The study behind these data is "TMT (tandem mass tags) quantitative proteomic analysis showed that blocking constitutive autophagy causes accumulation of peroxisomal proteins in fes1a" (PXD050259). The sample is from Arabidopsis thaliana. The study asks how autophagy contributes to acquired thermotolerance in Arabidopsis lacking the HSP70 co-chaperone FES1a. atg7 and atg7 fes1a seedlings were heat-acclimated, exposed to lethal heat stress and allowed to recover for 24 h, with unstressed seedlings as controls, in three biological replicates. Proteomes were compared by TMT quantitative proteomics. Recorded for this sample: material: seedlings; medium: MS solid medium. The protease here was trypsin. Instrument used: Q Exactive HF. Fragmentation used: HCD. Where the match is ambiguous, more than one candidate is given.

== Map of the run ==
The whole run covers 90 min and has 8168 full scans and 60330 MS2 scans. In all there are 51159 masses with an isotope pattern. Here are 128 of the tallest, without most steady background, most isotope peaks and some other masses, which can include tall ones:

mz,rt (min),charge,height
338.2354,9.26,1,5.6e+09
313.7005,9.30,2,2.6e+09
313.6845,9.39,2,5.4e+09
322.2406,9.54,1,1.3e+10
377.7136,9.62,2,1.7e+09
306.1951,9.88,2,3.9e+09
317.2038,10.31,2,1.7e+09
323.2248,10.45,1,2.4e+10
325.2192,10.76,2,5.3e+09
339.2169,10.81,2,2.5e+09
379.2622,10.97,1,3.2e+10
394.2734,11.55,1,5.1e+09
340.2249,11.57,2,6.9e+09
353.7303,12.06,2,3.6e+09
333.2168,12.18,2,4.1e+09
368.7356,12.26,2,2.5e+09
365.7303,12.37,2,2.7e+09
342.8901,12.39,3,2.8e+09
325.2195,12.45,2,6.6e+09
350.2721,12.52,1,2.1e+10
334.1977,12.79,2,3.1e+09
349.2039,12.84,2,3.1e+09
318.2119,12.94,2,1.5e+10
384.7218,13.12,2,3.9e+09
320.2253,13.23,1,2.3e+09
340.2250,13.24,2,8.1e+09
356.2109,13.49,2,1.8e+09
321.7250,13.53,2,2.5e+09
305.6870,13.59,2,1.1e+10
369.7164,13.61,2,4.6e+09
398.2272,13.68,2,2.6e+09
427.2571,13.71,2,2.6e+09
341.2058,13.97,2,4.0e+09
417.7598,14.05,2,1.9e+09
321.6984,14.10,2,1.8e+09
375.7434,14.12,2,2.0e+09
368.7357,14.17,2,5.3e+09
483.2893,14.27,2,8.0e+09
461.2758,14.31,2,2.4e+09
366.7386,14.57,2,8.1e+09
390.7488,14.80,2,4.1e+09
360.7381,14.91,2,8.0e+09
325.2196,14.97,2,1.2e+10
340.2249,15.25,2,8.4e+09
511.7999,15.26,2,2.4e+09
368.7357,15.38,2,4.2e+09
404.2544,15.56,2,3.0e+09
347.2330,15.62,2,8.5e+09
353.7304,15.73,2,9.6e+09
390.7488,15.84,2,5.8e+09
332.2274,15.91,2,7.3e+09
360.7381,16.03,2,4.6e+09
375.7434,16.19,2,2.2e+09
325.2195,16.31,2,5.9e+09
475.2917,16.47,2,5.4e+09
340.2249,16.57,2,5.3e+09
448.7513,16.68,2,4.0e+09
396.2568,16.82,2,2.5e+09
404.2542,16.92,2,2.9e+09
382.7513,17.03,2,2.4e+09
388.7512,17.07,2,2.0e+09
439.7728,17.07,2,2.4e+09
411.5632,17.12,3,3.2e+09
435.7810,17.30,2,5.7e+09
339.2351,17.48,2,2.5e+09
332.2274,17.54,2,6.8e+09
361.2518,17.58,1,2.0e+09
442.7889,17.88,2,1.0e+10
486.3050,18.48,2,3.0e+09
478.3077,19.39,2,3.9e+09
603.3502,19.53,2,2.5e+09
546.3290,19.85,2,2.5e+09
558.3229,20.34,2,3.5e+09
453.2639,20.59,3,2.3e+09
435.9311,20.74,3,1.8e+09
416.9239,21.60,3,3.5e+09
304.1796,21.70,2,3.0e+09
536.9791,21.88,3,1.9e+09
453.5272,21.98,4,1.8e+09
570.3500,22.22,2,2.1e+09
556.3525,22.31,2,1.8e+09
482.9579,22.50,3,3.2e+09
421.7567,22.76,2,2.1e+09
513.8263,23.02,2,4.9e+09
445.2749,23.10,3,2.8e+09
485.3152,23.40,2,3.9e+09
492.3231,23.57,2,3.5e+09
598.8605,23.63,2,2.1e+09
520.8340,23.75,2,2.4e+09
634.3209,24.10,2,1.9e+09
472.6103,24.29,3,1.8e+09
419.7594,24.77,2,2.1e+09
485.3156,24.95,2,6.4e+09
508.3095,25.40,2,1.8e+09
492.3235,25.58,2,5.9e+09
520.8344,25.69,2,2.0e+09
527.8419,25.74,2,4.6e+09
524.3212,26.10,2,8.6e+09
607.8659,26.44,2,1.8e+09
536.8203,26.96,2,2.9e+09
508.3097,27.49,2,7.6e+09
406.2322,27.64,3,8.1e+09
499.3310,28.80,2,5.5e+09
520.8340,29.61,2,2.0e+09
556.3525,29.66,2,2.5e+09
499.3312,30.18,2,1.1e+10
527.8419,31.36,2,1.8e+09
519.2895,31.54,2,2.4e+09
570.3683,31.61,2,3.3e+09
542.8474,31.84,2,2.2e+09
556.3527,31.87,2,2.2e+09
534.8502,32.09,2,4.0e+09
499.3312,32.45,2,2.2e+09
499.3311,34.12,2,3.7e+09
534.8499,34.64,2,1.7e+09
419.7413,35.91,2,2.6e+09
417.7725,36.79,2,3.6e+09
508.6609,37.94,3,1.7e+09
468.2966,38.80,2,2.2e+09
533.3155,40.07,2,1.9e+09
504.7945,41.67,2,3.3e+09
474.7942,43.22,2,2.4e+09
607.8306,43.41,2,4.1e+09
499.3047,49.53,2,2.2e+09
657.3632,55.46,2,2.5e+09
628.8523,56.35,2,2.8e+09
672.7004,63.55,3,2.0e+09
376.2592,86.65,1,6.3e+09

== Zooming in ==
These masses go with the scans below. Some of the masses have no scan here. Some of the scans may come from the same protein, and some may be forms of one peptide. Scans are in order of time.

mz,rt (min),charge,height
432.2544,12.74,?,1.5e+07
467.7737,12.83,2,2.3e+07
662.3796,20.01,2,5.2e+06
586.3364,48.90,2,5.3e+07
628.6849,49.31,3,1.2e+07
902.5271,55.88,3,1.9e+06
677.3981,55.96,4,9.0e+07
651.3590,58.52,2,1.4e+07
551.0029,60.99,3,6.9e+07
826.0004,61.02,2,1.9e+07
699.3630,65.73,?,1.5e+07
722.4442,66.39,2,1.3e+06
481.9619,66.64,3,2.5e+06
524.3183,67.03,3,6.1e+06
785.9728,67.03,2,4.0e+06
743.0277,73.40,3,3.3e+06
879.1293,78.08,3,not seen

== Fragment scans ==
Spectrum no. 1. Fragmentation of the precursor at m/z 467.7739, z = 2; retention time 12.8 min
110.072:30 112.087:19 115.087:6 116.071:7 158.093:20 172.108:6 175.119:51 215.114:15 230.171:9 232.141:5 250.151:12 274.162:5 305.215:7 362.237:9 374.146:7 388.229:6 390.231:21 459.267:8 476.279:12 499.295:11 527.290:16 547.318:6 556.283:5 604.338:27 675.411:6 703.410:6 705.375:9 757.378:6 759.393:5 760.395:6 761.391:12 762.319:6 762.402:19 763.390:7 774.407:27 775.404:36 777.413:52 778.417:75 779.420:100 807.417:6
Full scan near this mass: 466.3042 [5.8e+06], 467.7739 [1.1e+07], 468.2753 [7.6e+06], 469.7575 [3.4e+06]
ID: (tmtpro)-GNAGVGR
Assignment confidence: probable
From: Calcium-dependent protein kinase 5 (CPK5, Q38871) (or a close relative)
Interpreted peaks: imm(R-NH3) at 112.087, y1-NH3 at 158.093, y1 at 175.119, y2-NH3 at 215.114, y2 at 232.141, cleaved tag at 305.215, b1 at 362.237, y4 at 388.229, y5 at 459.267, b2 at 476.279, b3 at 547.318, y6-NH3 at 556.283, b4 at 604.338, a5 at 675.411, b5 at 703.410

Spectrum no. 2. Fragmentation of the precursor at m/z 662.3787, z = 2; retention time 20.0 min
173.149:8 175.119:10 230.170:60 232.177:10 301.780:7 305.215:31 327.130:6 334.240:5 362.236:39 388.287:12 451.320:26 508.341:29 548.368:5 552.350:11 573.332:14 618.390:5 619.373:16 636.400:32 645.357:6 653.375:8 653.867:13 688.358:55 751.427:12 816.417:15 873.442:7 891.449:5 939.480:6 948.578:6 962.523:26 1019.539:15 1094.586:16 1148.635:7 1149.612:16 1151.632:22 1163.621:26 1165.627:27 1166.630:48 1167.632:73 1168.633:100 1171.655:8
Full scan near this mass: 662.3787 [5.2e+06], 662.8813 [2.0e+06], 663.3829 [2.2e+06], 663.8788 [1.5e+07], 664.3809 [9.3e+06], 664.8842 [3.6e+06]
ID: (tmtpro)-GPNDQGK(tmtpro)
Assignment confidence: confident
From: hypothetical protein (AT9943_LOCUS17021, A0A7G2F1H0)
Interpreted peaks: cleaved tag at 305.215, int(PND) at 327.130, a1 at 334.240, b1 at 362.236, y1 at 451.320, y2 at 508.341, b3 at 573.332, y3-H2O at 618.390, y3-NH3 at 619.373, y3 at 636.400, p-H2O²⁺ at 653.375, p-NH3²⁺ at 653.867, b4 at 688.358, y4 at 751.427, b5 at 816.417, b6 at 873.442, y6 at 962.523

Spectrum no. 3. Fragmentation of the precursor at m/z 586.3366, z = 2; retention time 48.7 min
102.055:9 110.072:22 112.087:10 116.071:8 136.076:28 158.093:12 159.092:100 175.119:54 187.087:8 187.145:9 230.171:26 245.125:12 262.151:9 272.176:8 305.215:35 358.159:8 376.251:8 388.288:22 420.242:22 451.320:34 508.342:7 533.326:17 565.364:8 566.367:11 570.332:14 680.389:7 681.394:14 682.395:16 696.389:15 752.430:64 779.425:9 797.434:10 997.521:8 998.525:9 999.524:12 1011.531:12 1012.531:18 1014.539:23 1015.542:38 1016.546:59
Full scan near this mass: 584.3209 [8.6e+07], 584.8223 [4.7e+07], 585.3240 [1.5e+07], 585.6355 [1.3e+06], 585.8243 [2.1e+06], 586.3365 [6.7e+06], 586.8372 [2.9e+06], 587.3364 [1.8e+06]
ID: (tmtpro)-DIYTLSR
Assignment confidence: possible
Close rivals: (tmtpro)-DLYTLSR - possible
I/L variants: identical fragment masses.
From: Calcium-dependent protein kinase 5 (CPK5, Q38871) (or a close relative)
Interpreted peaks for the leading candidate: imm(R-NH3) at 112.087, imm(Y) at 136.076, y1-NH3 at 158.093, y1 at 175.119, y2-NH3 at 245.125, y2 at 262.151, cleaved tag at 305.215, b1 at 420.242, b2 at 533.326, b3 at 696.389, y6 at 752.430, b4-H2O at 779.425, b4 at 797.434

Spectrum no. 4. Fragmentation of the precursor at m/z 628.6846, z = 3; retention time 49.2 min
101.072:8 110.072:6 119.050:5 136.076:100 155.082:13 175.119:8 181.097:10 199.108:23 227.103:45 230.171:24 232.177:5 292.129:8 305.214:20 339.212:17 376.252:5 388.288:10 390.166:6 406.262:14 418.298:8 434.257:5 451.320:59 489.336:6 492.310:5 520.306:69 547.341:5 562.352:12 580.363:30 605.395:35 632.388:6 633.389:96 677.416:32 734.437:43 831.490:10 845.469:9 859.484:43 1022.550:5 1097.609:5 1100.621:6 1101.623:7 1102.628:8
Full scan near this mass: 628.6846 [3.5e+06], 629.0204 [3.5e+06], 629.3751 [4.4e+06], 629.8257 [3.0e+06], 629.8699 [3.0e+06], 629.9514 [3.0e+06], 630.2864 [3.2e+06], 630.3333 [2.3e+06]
ID: (tmtpro)-TNLPEYQGPEK(tmtpro)
Assignment confidence: confident
From: Sorting nexin 1 (SNX1, Q9FG38)
Interpreted peaks: imm(Q) at 101.072, imm(Y) at 136.076, int(GP) at 155.082, int(PE-CO) at 199.108, int(PE) at 227.103, int(YQ) at 292.129, cleaved tag at 305.214, y3²⁺ at 339.212, int(PEY) at 390.166, b1 at 406.262, y1 at 451.320, a2 at 492.310, b2 at 520.306, y2-H2O at 562.352, y2 at 580.363, a3 at 605.395, b3 at 633.389, y3 at 677.416, y4 at 734.437, a5 at 831.490, y5-NH3 at 845.469, b5 at 859.484, b6 at 1022.550

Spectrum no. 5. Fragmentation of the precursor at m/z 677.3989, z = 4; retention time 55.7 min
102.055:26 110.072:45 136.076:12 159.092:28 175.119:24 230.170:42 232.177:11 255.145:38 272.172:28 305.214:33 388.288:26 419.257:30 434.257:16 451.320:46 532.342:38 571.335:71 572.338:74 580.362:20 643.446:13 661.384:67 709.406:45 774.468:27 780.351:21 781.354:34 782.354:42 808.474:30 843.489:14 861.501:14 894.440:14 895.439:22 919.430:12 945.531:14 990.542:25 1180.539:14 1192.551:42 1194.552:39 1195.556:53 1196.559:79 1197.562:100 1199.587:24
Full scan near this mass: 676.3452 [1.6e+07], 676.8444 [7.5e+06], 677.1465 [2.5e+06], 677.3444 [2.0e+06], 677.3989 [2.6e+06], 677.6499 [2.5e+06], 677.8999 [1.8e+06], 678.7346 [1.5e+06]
ID: (tmtpro)-NLELSEPIK(tmtpro)QHVEEK(tmtpro) via the M+1 peak
Assignment confidence: confident
From: Similarity to ribosomal protein 30S subunit (Q9FLV3)
Interpreted peaks: imm(E) at 102.055, imm(H) at 110.072, cleaved tag at 305.214, b1 at 419.257, y1 at 451.320, b2 at 532.342, y2 at 580.362, int(PIK(tmtpro)) at 643.446, b3 at 661.384, y3 at 709.406, b4 at 774.468, y4 at 808.474, b5-H2O at 843.489, b5 at 861.501, y5 at 945.531, b6 at 990.542

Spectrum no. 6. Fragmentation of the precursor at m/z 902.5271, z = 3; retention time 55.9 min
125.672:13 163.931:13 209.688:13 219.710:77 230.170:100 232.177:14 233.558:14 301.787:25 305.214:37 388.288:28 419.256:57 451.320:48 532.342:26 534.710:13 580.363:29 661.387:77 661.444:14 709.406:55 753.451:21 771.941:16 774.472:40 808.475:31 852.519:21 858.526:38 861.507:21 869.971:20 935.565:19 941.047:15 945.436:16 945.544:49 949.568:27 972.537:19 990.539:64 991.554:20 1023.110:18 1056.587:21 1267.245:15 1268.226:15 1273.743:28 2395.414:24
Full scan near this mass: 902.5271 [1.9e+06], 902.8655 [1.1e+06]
ID: (tmtpro)-NLELSEPIK(tmtpro)QHVEEK(tmtpro)
Assignment confidence: confident
From: Similarity to ribosomal protein 30S subunit (Q9FLV3)
Interpreted peaks: cleaved tag at 305.214, b1 at 419.256, y1 at 451.320, b2 at 532.342, y2 at 580.363, b3 at 661.387, y3 at 709.406, y7²⁺ at 753.451, b4 at 774.472, y4 at 808.475, y9²⁺ at 858.526, b5 at 861.507, b11-NH3²⁺ at 941.047, y5 at 945.544, b11²⁺ at 949.568, b6-H2O at 972.537, b6 at 990.539, y12²⁺ at 1023.110

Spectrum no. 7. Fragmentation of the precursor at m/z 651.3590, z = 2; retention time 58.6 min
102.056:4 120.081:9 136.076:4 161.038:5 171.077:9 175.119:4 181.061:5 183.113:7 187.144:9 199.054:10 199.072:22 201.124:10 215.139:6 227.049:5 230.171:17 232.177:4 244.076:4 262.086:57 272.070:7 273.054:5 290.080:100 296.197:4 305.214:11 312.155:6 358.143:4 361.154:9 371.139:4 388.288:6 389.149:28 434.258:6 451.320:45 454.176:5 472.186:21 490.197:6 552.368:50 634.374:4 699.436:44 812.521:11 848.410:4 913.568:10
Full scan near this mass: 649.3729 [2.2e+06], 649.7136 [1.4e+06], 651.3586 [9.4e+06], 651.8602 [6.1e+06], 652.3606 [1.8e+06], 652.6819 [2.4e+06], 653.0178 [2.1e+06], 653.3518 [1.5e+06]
ID: C(cam)EVTLFTK(tmtpro)
Assignment confidence: confident
From: Similarity to ribosomal protein 30S subunit (Q9FLV3)
Interpreted peaks: imm(E) at 102.056, imm(F) at 120.081, int(VT-H2O) at 183.113, int(TL-CO) at 187.144, int(VT) at 201.124, int(TL) at 215.139, a2 at 262.086, b2-H2O at 272.070, b2 at 290.080, cleaved tag at 305.214, a3 at 361.154, b3-H2O at 371.139, b3 at 389.149, y1 at 451.320, b4-H2O at 472.186, b4 at 490.197, y2 at 552.368, y3 at 699.436, y4 at 812.521, y5 at 913.568

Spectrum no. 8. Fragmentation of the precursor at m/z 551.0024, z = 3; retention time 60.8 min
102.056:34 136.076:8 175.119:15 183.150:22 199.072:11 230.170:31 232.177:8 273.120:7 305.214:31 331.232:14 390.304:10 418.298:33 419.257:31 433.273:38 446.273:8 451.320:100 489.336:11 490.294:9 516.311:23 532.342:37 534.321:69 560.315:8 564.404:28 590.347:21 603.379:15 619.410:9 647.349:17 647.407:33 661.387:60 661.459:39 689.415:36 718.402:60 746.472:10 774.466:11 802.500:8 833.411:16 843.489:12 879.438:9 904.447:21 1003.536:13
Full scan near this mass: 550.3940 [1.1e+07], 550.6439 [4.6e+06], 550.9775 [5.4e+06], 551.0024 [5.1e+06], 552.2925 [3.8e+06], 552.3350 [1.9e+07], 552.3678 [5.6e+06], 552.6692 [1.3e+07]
Against scan 6, the neutral mass is about 1054.57 Da lighter. Shared peaks include that scan's b1, b2, b3, b4 and y1. Moved by the same mass, divided by the ion's charge: scan 6's y9²⁺ to 331.232 (y3²⁺ here).
ID: (tmtpro)-NLELSEPIK(tmtpro)
Assignment confidence: confident
From: Similarity to ribosomal protein 30S subunit (Q9FLV3)
Interpreted peaks: imm(E) at 102.056, cleaved tag at 305.214, y3²⁺ at 331.232, b1 at 419.257, y1 at 451.320, b2 at 532.342, y2 at 564.404, b3 at 661.387, y3 at 661.459, a4 at 746.472, b4 at 774.466, b5-H2O at 843.489

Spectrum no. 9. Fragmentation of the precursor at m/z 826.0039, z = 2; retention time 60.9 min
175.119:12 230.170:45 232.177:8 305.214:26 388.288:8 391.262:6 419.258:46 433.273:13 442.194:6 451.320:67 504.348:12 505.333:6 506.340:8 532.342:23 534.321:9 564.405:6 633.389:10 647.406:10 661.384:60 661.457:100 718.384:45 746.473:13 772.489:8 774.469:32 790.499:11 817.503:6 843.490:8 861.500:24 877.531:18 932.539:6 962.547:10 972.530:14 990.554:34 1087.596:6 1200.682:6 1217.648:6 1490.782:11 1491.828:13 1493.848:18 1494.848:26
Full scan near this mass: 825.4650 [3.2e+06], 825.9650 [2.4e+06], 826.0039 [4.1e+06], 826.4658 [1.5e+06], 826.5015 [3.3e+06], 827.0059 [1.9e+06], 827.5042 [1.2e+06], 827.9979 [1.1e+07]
Same neutral mass as scan 8, in a different charge state and at about the same time. The peaks in common include scan 8's b1, b2, b3, b4, y1, y2 and y3.
ID: (tmtpro)-NLELSEPIK(tmtpro)
Assignment confidence: confident
From: Similarity to ribosomal protein 30S subunit (Q9FLV3)
Interpreted peaks: cleaved tag at 305.214, a1 at 391.262, b1 at 419.258, y1 at 451.320, a2 at 504.348, b2 at 532.342, y2 at 564.405, a3 at 633.389, b3 at 661.384, y3 at 661.457, y4-H2O at 772.489, b4 at 774.469, y4 at 790.499, b5-H2O at 843.490, b5 at 861.500, y5 at 877.531, b6-H2O at 972.530, b7 at 1087.596, b8 at 1200.682
Likely also present: (tmtpro)-QTIVADASNALSR/2 at m/z 825.46, with y1 at 175.119, b2 at 534.321, b3 at 647.406, y7 at 718.384, b4 at 746.473, b6 at 932.539, y12 at 1217.648

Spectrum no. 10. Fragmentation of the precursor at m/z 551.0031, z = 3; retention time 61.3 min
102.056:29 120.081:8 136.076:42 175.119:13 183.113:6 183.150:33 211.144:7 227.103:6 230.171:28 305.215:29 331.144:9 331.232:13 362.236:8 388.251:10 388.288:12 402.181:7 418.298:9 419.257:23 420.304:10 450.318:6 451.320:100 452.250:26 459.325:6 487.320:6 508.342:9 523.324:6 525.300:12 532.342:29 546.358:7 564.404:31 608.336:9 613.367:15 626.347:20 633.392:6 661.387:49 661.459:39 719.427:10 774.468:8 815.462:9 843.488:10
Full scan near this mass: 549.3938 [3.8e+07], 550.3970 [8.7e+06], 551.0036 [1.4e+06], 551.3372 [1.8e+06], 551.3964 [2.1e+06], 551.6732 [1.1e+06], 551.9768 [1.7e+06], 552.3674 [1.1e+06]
The same precursor as scan 8. Recurring here: scan 8's b1, b2, b3, b4, y1, y2, y3 and y3²⁺.
ID: (tmtpro)-NLELSEPIK(tmtpro)
Assignment confidence: confident
From: Similarity to ribosomal protein 30S subunit (Q9FLV3)
Interpreted peaks: imm(E) at 102.056, int(PI-CO) at 183.150, int(PI) at 211.144, int(EP) at 227.103, cleaved tag at 305.215, y3²⁺ at 331.232, b1 at 419.257, y1 at 451.320, b2 at 532.342, y2 at 564.404, a3 at 633.392, b3 at 661.387, y3 at 661.459, b4 at 774.468, b5-H2O at 843.488

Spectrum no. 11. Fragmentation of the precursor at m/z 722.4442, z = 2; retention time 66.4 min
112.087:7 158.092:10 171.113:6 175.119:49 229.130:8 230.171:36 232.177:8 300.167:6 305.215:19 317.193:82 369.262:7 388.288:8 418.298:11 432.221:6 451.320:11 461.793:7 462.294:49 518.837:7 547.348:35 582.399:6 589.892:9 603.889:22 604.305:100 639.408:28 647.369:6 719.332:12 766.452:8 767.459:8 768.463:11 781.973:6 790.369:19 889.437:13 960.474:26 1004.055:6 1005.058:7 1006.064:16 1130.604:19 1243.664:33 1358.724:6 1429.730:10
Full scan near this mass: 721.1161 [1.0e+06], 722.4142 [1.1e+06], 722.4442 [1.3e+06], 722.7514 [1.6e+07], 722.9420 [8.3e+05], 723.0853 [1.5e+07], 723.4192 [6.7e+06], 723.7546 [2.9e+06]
ID: (tmtpro)-LLGSGGFGK(tmtpro)
Assignment confidence: unlikely
Close rivals: (tmtpro)-LQRSGFK(tmtpro) - unlikely; (tmtpro)-LIEEGFK(tmtpro) - unlikely
More than one sequence is compatible with the scan.
Interpreted peaks for the leading candidate: cleaved tag at 305.215, b1 at 418.298, y1 at 451.320

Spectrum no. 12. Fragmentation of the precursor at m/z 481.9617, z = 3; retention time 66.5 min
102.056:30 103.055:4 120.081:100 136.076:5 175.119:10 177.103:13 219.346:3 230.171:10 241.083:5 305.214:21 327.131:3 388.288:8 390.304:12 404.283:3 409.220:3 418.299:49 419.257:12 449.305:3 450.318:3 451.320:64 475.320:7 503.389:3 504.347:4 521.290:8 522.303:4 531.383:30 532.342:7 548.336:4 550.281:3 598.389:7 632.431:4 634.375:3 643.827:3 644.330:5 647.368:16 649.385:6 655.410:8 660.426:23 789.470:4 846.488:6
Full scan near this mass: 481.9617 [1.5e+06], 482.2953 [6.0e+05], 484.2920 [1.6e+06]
ID: (tmtpro)-LIEEGFK(tmtpro)
Assignment confidence: probable
Close rivals: (tmtpro)-LLEEGFK(tmtpro) - unlikely
I/L variants: identical fragment masses.
From: hypothetical protein (AT9943_LOCUS17021, A0A7G2F1H0)
Interpreted peaks for the leading candidate: imm(E) at 102.056, imm(F) at 120.081, cleaved tag at 305.214, a1 at 390.304, b1 at 418.299, y1 at 451.320, a2 at 503.389, b2 at 531.383, y2 at 598.389, a3 at 632.431, y3 at 655.410, b3 at 660.426, b4 at 789.470, b5 at 846.488

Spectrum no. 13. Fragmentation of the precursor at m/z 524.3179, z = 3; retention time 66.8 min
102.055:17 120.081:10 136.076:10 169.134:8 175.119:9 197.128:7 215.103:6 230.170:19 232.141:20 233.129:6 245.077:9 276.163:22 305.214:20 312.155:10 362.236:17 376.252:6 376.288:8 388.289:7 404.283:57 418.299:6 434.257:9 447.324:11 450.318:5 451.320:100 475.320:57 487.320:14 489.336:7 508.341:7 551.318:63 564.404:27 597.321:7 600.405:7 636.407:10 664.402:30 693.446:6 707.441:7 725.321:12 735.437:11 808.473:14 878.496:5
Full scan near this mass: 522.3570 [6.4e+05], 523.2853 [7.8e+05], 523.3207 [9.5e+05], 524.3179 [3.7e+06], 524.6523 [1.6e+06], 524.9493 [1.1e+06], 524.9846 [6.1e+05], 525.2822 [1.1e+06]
ID: (tmtpro)-VM(ox)IVDEIK(tmtpro)
Assignment confidence: confident
From: UDP-glycosyltransferase 88A1 (UGT88A1, Q9LK73)
Interpreted peaks: imm(E) at 102.055, int(VD) at 215.103, int(DE) at 245.077, cleaved tag at 305.214, a1 at 376.288, b1 at 404.283, y1 at 451.320, b2-CH4SO at 487.320, b2 at 551.318, y2 at 564.404, b3-CH4SO at 600.405, a3 at 636.407, b3 at 664.402, y3 at 693.446, y4 at 808.473, b5 at 878.496

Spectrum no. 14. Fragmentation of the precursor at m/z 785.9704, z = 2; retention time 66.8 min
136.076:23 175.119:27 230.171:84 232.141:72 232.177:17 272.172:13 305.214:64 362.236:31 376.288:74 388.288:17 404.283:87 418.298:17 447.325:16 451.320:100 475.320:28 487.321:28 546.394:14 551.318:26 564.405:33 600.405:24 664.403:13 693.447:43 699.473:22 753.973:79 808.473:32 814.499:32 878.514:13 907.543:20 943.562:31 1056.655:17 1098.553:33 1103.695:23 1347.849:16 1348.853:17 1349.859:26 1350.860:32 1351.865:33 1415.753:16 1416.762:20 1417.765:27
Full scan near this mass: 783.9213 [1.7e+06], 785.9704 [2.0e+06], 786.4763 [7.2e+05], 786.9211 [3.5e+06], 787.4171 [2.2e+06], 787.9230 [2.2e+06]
The same neutral mass as scan 13, at another charge and at about the same time. The peaks in common include that scan's b1, b2, b3, y1, y2, y3 and y4.
ID: (tmtpro)-VM(ox)IVDEIK(tmtpro)
Assignment confidence: confident
From: UDP-glycosyltransferase 88A1 (UGT88A1, Q9LK73)
Interpreted peaks: cleaved tag at 305.214, a1 at 376.288, b1 at 404.283, y1 at 451.320, b2-CH4SO at 487.321, y2-H2O at 546.394, b2 at 551.318, y2 at 564.405, b3-CH4SO at 600.405, b3 at 664.403, y3 at 693.447, b4-CH4SO at 699.473, p-CH4SO²⁺ at 753.973, y4 at 808.473, b5-CH4SO at 814.499, y5 at 907.543

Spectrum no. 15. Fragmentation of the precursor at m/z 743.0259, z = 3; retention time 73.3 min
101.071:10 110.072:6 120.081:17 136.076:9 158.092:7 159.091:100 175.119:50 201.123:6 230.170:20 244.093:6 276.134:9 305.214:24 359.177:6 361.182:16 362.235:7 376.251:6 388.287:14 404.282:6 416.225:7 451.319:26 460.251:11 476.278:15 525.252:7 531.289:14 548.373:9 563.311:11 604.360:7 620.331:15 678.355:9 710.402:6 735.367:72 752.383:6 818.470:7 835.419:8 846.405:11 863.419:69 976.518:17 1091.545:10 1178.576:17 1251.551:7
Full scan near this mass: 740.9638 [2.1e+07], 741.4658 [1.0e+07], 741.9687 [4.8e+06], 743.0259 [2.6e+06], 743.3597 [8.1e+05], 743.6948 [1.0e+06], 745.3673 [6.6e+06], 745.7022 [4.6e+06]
ID: (tmtpro)-GNSGDQWSDLQGFAVADR
Assignment confidence: confident
From: hypothetical protein (AT9943_LOCUS17021, A0A7G2F1H0)
Interpreted peaks: imm(Q) at 101.071, imm(F) at 120.081, y1-NH3 at 158.092, imm(W) at 159.091, y1 at 175.119, int(DQ) at 244.093, int(GFA) at 276.134, cleaved tag at 305.214, y3 at 361.182, b1 at 362.235, y4 at 460.251, b2 at 476.278, y5 at 531.289, b3 at 563.311, b4 at 620.331, y6 at 678.355, a6 at 835.419, b6 at 863.419, y9 at 976.518, y10 at 1091.545, y11 at 1178.576, b9 at 1251.551

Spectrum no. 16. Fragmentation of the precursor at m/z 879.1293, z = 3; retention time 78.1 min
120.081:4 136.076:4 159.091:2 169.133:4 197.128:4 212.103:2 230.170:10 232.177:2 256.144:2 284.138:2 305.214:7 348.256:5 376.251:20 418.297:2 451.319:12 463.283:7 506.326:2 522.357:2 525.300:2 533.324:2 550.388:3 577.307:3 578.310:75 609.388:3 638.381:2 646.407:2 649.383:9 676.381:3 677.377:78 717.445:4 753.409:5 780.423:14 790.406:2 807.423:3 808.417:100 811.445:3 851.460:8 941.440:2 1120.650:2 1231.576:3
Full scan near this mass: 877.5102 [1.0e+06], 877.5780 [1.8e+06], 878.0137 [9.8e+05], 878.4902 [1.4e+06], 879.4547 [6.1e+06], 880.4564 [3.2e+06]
ID: (tmtpro)-GYIDFDTDPWPVISDSAK(tmtpro) via the M+1 peak
Assignment confidence: possible
Close rivals: (tmtpro)-GYIDFESDPWPVISDSAK(tmtpro) via the M+1 peak - possible
More than one sequence is compatible with the scan.
Interpreted peaks for the leading candidate: imm(F) at 120.081, imm(Y) at 136.076, imm(W) at 159.091, cleaved tag at 305.214, y1 at 451.319, y2 at 522.357, b2 at 525.300, y3 at 609.388, b3 at 638.381, b4 at 753.409, y5 at 811.445, y8 at 1120.650, b8 at 1231.576

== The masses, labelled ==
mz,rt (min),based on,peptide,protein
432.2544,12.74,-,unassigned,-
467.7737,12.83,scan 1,(tmtpro)-GNAGVGR,CPK5 (or a close relative)
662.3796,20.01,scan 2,(tmtpro)-GPNDQGK(tmtpro),hypothetical protein (A0A7G2F1H0)
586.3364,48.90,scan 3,(tmtpro)-DIYTLSR (I or L uncertain),CPK5 (or a close relative)
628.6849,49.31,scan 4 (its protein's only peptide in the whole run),(tmtpro)-TNLPEYQGPEK(tmtpro),SNX1 (rests on one peptide)
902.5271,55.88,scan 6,(tmtpro)-NLELSEPIK(tmtpro)QHVEEK(tmtpro),Similarity to ribosomal protein 30S subunit (Q9FLV3)
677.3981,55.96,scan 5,(tmtpro)-NLELSEPIK(tmtpro)QHVEEK(tmtpro) via the M+1 peak,Similarity to ribosomal protein 30S subunit (Q9FLV3)
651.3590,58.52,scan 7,C(cam)EVTLFTK(tmtpro),Similarity to ribosomal protein 30S subunit (Q9FLV3)
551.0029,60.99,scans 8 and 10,(tmtpro)-NLELSEPIK(tmtpro),Similarity to ribosomal protein 30S subunit (Q9FLV3)
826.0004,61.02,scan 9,(tmtpro)-NLELSEPIK(tmtpro),Similarity to ribosomal protein 30S subunit (Q9FLV3)
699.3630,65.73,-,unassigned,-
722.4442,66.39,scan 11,(tmtpro)-LLGSGGFGK(tmtpro) (only a guess),-
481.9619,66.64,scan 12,(tmtpro)-LIEEGFK(tmtpro),hypothetical protein (A0A7G2F1H0)
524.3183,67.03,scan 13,(tmtpro)-VM(ox)IVDEIK(tmtpro),UGT88A1
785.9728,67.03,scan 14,(tmtpro)-VM(ox)IVDEIK(tmtpro),UGT88A1
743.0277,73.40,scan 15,(tmtpro)-GNSGDQWSDLQGFAVADR,hypothetical protein (A0A7G2F1H0)
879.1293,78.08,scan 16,(tmtpro)-GYIDFDTDPWPVISDSAK(tmtpro) via the M+1 peak (only a guess),-

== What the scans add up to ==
- Scans 1 and 3: 2 peptides of Calcium-dependent protein kinase 5 (CPK5, Q38871). These scans cover residues 95-101 and 536-542 of its 556 residues. Each could also come from a close relative.
- Scans 2, 12 and 15: 3 peptides of hypothetical protein (AT9943_LOCUS17021, A0A7G2F1H0). These scans cover residues 444-450, 463-469 and 472-489 of its 501 residues.
- Scans 5, 6, 7, 8, 9 and 10: 3 peptides of Similarity to ribosomal protein 30S subunit (Q9FLV3). These scans cover residues 147-161 and 196-203 of its 365 residues.